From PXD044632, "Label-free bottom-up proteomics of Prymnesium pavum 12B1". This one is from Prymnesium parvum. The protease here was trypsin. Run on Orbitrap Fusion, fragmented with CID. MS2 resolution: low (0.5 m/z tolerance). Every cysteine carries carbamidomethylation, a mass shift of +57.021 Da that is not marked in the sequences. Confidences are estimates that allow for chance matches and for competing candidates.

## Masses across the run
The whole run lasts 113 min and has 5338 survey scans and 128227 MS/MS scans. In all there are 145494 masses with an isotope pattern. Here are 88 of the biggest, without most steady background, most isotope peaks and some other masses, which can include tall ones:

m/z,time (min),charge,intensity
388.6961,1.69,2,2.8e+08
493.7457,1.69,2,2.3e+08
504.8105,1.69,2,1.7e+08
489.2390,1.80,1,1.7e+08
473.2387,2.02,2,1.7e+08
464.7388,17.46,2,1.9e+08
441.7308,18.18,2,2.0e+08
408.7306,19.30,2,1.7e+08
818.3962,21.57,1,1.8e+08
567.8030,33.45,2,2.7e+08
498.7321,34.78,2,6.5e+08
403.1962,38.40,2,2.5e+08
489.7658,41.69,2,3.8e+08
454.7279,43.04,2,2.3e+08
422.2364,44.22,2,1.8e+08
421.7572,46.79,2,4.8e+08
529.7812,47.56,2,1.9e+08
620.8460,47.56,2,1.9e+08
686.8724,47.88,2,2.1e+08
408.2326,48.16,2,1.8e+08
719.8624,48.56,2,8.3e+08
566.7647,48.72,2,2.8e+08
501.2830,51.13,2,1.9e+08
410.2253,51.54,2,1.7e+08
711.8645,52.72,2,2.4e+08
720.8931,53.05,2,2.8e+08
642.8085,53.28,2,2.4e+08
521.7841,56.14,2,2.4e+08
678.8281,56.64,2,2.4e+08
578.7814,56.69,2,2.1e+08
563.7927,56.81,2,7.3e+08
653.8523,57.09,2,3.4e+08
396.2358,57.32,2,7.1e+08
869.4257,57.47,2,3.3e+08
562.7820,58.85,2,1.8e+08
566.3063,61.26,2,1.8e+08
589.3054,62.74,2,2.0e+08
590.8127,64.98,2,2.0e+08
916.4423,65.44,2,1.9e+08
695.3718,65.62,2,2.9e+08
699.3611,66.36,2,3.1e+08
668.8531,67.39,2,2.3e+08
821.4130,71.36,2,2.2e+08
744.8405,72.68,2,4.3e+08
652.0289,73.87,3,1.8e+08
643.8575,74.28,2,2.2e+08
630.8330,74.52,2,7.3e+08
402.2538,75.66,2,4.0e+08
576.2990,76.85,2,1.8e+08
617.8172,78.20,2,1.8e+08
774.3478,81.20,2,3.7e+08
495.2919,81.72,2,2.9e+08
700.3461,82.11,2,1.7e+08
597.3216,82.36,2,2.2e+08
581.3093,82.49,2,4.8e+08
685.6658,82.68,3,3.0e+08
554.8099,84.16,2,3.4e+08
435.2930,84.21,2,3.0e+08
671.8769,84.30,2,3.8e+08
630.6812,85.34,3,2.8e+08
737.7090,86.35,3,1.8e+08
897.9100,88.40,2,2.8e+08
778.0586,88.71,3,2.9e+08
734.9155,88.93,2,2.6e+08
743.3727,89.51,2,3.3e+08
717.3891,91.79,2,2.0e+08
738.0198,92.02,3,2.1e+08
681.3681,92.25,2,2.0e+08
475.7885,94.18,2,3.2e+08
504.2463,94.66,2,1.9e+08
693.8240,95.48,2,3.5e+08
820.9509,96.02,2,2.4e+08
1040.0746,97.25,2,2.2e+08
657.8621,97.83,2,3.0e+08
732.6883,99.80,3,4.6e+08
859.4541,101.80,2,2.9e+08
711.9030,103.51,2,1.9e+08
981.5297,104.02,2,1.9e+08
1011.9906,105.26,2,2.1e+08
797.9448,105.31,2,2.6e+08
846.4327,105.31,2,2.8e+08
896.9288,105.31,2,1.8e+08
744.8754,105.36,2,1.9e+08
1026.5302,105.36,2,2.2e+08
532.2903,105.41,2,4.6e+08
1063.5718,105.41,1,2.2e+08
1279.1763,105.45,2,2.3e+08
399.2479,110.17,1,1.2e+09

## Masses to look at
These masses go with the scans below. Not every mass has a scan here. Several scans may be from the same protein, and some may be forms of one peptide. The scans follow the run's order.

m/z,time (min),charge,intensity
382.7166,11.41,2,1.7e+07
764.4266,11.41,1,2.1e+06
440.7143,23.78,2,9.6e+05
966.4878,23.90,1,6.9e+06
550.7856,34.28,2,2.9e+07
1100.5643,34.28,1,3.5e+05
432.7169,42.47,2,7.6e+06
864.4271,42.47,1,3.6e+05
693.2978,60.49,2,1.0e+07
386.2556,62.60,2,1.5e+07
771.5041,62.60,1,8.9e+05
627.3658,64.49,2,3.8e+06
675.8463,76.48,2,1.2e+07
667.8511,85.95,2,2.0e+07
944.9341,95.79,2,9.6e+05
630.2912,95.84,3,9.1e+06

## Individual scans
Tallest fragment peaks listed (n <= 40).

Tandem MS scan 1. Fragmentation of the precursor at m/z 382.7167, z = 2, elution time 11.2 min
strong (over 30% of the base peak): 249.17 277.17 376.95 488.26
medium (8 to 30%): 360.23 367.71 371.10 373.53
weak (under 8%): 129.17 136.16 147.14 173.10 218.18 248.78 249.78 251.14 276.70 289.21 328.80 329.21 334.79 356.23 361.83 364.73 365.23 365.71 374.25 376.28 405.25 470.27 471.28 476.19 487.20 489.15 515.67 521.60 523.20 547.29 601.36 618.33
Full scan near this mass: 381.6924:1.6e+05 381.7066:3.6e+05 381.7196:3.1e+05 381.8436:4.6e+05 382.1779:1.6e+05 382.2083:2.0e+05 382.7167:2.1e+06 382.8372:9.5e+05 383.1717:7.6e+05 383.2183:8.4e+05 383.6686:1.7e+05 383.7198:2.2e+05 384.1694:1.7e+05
Likeliest peptide: YIQAAAK
Probability: 99%
From: Clathrin heavy chain (AB1Y20_005212, A0AB34J4Q6)
Peak annotations: 249.17: a(2), 277.17: b(2), 289.21: y(3), 360.23: y(4), 373.53: precursor-H2O(2+), 405.25: b(3), 470.27: y(5)-H2O, 471.28: y(5)-NH3, 488.26: y(5), 489.15: y(5)+i

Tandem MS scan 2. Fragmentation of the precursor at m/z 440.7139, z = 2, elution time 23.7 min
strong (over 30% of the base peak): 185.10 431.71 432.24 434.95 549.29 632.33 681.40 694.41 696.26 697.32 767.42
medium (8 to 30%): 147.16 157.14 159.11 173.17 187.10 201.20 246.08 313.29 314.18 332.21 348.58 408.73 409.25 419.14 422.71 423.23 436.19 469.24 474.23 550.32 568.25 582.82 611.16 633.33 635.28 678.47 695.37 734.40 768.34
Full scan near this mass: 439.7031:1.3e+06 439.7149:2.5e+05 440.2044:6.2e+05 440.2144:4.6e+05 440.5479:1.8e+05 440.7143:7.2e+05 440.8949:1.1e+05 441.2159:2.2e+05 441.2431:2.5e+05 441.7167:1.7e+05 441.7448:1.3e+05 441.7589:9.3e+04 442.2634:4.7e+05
Likeliest peptide: IAM(+15.99)LCEK
Probability: 98%
From: Clathrin heavy chain (AB1Y20_005212, A0AB34J4Q6)
Peak annotations: 147.16: y(1), 157.14: a(2), 185.10: b(2), 314.18: b(3)-H2O, 332.21: b(3), 419.14: y(3)-NH3, 431.71: precursor-H2O(2+), 549.29: y(4), 550.32: y(4)+i, 696.26: y(5), 697.32: y(5)+i, 734.40: b(6), 767.42: y(6), 768.34: y(6)+i

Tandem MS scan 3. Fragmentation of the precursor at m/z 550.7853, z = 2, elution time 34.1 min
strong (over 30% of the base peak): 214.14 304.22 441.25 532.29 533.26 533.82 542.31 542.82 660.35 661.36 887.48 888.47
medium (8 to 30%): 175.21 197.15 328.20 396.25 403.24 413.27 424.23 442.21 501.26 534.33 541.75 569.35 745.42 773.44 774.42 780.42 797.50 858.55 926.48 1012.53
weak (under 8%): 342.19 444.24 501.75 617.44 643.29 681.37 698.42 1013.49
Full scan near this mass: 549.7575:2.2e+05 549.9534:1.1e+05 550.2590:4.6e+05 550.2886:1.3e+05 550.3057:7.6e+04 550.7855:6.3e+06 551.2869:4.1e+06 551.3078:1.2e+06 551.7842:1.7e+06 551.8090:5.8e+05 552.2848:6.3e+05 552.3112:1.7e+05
Likeliest peptide: VNNLQEVER
Probability: 99%
From: Clathrin heavy chain (AB1Y20_005212, A0AB34J4Q6)
Peak annotations: 175.21: y(1), 197.15: b(2)-NH3, 214.14: b(2), 304.22: y(2), 328.20: b(3), 403.24: y(3), 413.27: a(4), 424.23: b(4)-NH3, 441.25: b(4), 442.21: b(4)+i, 444.24: y(7)(2+), 501.26: y(8)(2+), 532.29: y(4), 541.75: precursor-H2O(2+), 569.35: b(5), 643.29: y(5)-NH3, 660.35: y(5), 661.36: y(5)+i, 681.37: b(6)-NH3, 698.42: b(6), 773.44: y(6), 774.42: y(6)+i, 780.42: b(7)-NH3, 797.50: b(7), 887.48: y(7), 888.47: y(7)+i, 926.48: b(8)

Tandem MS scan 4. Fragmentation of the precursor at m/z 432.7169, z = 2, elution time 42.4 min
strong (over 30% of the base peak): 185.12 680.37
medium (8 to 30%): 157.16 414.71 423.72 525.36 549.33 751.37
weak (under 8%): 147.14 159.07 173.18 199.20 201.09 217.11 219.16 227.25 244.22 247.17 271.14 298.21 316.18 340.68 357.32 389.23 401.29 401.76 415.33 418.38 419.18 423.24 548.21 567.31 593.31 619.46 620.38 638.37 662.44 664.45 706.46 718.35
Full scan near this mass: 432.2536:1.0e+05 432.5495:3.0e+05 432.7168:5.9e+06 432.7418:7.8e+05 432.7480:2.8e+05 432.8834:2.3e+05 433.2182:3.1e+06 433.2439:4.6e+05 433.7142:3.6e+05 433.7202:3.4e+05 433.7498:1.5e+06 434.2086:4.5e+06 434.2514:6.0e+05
Compared with scan 2, this peptide measures about 15.99 Da lighter. Shared peaks include scan 2's b(2), y(1) and y(4). Shifted by that mass: scan 2's b(3) to 316.18, y(5) to 680.37, y(6) to 751.37.
Likeliest peptide: IAMLCEK
Probability: 90%
From: Clathrin heavy chain (AB1Y20_005212, A0AB34J4Q6)
Peak annotations: 147.14: y(1), 157.16: a(2), 185.12: b(2), 316.18: b(3), 340.68: y(5)(2+), 401.29: a(4), 423.72: precursor-H2O(2+), 549.33: y(4), 680.37: y(5), 751.37: y(6)

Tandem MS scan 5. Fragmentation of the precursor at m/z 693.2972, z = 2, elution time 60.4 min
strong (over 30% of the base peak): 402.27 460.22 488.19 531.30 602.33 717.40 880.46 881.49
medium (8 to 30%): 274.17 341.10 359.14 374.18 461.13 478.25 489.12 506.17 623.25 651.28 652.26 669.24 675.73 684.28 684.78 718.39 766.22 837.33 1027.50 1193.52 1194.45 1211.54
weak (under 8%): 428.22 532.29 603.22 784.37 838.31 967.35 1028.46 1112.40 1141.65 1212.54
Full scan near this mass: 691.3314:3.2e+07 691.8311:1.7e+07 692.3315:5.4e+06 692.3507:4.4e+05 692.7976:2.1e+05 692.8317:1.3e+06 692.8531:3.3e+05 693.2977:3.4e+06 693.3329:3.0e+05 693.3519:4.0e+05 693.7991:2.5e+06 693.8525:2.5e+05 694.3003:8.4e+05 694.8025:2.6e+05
Likeliest peptide: EDNFYDAEQVR
Probability: 99%
From: Clathrin heavy chain (AB1Y20_005212, A0AB34J4Q6)
Peak annotations: 274.17: y(2), 341.10: b(3)-H2O, 359.14: b(3), 402.27: y(3), 478.25: a(4), 488.19: b(4)-H2O, 506.17: b(4), 531.30: y(4), 532.29: y(4)+i, 602.33: y(5), 603.22: y(5)+i, 651.28: b(5)-H2O, 669.24: b(5), 684.28: precursor-H2O(2+), 717.40: y(6), 718.39: y(6)+i, 766.22: b(6)-H2O, 784.37: b(6), 837.33: b(7)-H2O, 880.46: y(7), 881.49: y(7)+i, 967.35: b(8)-NH3, 1027.50: y(8), 1028.46: y(8)+i, 1112.40: b(9), 1141.65: y(9), 1193.52: b(10)-H2O, 1211.54: b(10), 1212.54: b(10)+i

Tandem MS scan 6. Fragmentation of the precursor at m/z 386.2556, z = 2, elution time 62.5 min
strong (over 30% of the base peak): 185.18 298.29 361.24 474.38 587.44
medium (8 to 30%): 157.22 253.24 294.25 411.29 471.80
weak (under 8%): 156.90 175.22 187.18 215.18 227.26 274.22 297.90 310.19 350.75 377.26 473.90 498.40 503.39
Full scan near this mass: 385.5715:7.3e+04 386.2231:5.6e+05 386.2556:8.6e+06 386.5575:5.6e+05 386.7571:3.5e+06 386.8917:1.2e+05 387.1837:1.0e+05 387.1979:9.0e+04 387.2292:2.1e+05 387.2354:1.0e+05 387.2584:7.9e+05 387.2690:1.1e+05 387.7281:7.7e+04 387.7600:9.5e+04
Likeliest peptide: ALILSVR
Probability: 98%
From: Clathrin heavy chain (AB1Y20_005212, A0AB34J4Q6)
Peak annotations: 157.22: a(2), 185.18: b(2), 274.22: y(2), 294.25: y(5)(2+), 298.29: b(3), 361.24: y(3), 377.26: precursor-H2O(2+), 411.29: b(4), 474.38: y(4), 498.40: b(5), 587.44: y(5)

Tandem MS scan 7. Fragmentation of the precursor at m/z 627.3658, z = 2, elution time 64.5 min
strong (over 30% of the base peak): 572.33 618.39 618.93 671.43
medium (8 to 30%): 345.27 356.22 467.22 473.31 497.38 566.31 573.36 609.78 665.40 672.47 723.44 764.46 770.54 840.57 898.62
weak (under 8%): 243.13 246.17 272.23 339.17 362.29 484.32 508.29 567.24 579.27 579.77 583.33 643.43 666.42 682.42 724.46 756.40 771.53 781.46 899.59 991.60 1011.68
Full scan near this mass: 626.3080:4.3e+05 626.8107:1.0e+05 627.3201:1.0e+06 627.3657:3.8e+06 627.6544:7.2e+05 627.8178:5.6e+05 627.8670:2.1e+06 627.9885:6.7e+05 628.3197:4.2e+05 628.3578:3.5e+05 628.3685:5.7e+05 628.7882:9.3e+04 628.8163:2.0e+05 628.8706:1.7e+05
Likeliest peptide: QNLQVVVQVAR
Probability: 99%
From: Clathrin heavy chain (AB1Y20_005212, A0AB34J4Q6)
Peak annotations: 243.13: b(2), 246.17: y(2), 339.17: b(3)-NH3, 345.27: y(3), 356.22: b(3), 467.22: b(4)-NH3, 473.31: y(4), 484.32: b(4), 566.31: b(5)-NH3, 567.24: b(5)-NH3+i, 572.33: y(5), 573.36: y(5)+i, 583.33: b(5), 618.39: precursor-H2O(2+), 665.40: b(6)-NH3, 666.42: b(6)-NH3+i, 671.43: y(6), 672.47: y(6)+i, 682.42: b(6), 764.46: b(7)-NH3, 770.54: y(7), 771.53: y(7)+i, 781.46: b(7), 898.62: y(8), 899.59: y(8)+i, 991.60: b(9)-NH3, 1011.68: y(9)

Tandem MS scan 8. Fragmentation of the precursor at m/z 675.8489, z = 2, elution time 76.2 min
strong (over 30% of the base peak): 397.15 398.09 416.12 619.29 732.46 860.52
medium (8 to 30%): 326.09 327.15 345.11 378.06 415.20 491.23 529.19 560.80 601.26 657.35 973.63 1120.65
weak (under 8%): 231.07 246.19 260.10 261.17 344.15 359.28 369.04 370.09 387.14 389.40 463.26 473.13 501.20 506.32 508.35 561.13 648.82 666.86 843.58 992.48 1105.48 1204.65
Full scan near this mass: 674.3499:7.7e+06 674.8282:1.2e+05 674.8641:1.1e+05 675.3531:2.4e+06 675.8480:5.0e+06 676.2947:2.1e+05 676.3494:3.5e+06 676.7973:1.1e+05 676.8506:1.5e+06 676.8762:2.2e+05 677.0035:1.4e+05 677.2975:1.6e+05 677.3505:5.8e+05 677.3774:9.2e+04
Likeliest peptide: TEM(+15.99)IQPEFIVK
Probability: 99%
From: Clathrin heavy chain (AB1Y20_005212, A0AB34J4Q6)
Peak annotations: 231.07: b(2), 246.19: y(2), 359.28: y(3), 378.06: b(3), 463.26: a(4), 473.13: b(4)-H2O, 491.23: b(4), 506.32: y(4), 560.80: y(9)(2+), 601.26: b(5)-H2O, 619.29: b(5), 666.86: precursor-H2O(2+), 732.46: y(6), 843.58: y(7)-NH3, 860.52: y(7), 973.63: y(8), 992.48: b(8), 1105.48: b(9), 1120.65: y(9), 1204.65: b(10)

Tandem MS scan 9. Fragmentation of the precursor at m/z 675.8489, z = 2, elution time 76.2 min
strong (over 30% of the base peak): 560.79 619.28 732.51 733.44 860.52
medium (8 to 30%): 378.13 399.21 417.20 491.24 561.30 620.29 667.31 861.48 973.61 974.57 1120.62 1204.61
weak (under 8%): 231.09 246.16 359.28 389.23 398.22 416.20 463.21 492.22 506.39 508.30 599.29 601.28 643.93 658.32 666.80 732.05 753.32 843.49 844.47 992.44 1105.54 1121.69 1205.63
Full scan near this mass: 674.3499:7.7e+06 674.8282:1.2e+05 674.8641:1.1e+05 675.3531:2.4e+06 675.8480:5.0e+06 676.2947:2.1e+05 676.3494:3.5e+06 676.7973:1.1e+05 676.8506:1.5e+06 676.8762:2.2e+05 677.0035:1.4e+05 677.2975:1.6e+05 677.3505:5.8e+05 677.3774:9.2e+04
Same precursor as scan 8 and at about the same time. The peaks in common include that scan's y(2), y(3), y(4), y(6), y(7), y(8), y(9) and y(9)(2+).
Likeliest peptide: TEM(+15.99)IQPEFIVK
Probability: 99%
From: Clathrin heavy chain (AB1Y20_005212, A0AB34J4Q6)
Peak annotations: 231.09: b(2), 246.16: y(2), 359.28: y(3), 378.13: b(3), 463.21: a(4), 491.24: b(4), 492.22: b(4)+i, 506.39: y(4), 560.79: y(9)(2+), 601.28: b(5)-H2O, 619.28: b(5), 620.29: b(5)+i, 666.80: precursor-H2O(2+), 732.51: y(6), 733.44: y(6)+i, 843.49: y(7)-NH3, 844.47: y(7)-NH3+i, 860.52: y(7), 861.48: y(7)+i, 973.61: y(8), 974.57: y(8)+i, 992.44: b(8), 1105.54: b(9), 1120.62: y(9), 1121.69: y(9)+i, 1204.61: b(10), 1205.63: b(10)+i

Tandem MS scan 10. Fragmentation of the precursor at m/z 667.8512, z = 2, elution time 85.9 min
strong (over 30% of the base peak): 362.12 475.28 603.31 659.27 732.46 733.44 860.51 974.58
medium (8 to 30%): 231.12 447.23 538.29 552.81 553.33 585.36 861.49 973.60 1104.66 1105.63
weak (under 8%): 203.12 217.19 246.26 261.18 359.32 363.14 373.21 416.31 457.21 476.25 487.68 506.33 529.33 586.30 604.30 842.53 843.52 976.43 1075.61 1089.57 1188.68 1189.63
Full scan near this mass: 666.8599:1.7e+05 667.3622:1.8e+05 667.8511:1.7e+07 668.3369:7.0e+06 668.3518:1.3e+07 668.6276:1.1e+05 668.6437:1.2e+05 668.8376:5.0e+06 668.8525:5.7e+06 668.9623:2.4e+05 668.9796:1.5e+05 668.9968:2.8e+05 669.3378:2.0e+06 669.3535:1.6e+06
Relative to scan 8, this peptide measures about 16.00 Da lighter. Recurring here: that scan's b(2), y(2), y(3), y(4), y(6), y(7) and y(8). Shifted by that mass: that scan's b(3) to 362.12, b(4) to 475.28, b(5) to 603.31, b(8) to 976.43, b(9) to 1089.57.
Likeliest peptide: TEMIQPEFIVK
Probability: 99%
From: Clathrin heavy chain (AB1Y20_005212, A0AB34J4Q6)
Peak annotations: 203.12: a(2), 231.12: b(2), 246.26: y(2), 359.32: y(3), 362.12: b(3), 363.14: b(3)+i, 447.23: a(4), 457.21: b(4)-H2O, 475.28: b(4), 476.25: b(4)+i, 506.33: y(4), 552.81: y(9)(2+), 585.36: b(5)-H2O, 603.31: b(5), 604.30: b(5)+i, 659.27: precursor-H2O(2+), 732.46: y(6), 733.44: y(6)+i, 842.53: y(7)-H2O, 843.52: y(7)-NH3, 860.51: y(7), 861.49: y(7)+i, 973.60: y(8), 976.43: b(8), 1089.57: b(9), 1104.66: y(9), 1105.63: y(9)+i, 1188.68: b(10), 1189.63: b(10)+i

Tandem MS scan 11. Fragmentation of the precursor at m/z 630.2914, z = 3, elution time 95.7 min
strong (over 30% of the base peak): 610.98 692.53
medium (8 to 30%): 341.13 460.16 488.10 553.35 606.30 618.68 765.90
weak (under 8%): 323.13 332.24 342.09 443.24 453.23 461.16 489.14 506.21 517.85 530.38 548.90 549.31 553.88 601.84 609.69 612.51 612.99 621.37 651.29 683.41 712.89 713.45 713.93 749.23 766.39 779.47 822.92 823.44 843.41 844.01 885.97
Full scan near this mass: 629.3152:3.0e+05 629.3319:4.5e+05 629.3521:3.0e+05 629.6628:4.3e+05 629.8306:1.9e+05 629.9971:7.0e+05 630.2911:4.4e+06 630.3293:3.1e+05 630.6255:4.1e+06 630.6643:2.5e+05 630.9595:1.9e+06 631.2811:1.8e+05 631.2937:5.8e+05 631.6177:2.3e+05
Likeliest peptide: EDNFYDAEQVRDFLK
Probability: 99%
From: Clathrin heavy chain (AB1Y20_005212, A0AB34J4Q6)
Peak annotations: 341.13: b(3)-H2O, 453.23: y(7)(2+), 488.10: b(4)-H2O, 517.85: y(8)(2+), 553.35: y(9)(2+), 606.30: b(10)(2+), 610.98: y(10)(2+), 651.29: b(5)-H2O, 692.53: y(11)(2+), 765.90: y(12)(2+), 822.92: y(13)(2+)

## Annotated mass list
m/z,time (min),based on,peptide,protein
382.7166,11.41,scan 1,YIQAAAK,Clathrin heavy chain (A0AB34J4Q6)
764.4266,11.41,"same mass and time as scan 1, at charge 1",YIQAAAK,Clathrin heavy chain (A0AB34J4Q6)
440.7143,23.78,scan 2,IAM(+15.99)LCEK,Clathrin heavy chain (A0AB34J4Q6)
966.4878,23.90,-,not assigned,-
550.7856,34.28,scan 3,VNNLQEVER,Clathrin heavy chain (A0AB34J4Q6)
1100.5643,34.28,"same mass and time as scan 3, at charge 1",VNNLQEVER,Clathrin heavy chain (A0AB34J4Q6)
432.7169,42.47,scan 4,IAMLCEK,Clathrin heavy chain (A0AB34J4Q6)
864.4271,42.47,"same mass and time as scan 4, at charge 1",IAMLCEK,Clathrin heavy chain (A0AB34J4Q6)
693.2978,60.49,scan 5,EDNFYDAEQVR,Clathrin heavy chain (A0AB34J4Q6)
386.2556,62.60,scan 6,ALILSVR,Clathrin heavy chain (A0AB34J4Q6)
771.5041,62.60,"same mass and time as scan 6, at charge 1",ALILSVR,Clathrin heavy chain (A0AB34J4Q6)
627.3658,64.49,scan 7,QNLQVVVQVAR,Clathrin heavy chain (A0AB34J4Q6)
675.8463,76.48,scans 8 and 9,TEM(+15.99)IQPEFIVK,Clathrin heavy chain (A0AB34J4Q6)
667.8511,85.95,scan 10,TEMIQPEFIVK,Clathrin heavy chain (A0AB34J4Q6)
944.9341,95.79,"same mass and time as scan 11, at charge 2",EDNFYDAEQVRDFLK,Clathrin heavy chain (A0AB34J4Q6)
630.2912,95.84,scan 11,EDNFYDAEQVRDFLK,Clathrin heavy chain (A0AB34J4Q6)

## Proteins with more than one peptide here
- Scans 1, 2, 3, 4, 5, 6, 7, 8, 9, 10 and 11: 8 peptides of Clathrin heavy chain (AB1Y20_005212, A0AB34J4Q6). These scans cover residues 14-20, 44-54, 78-88, 132-147, 151-165 and 232-238 of its 1069 residues.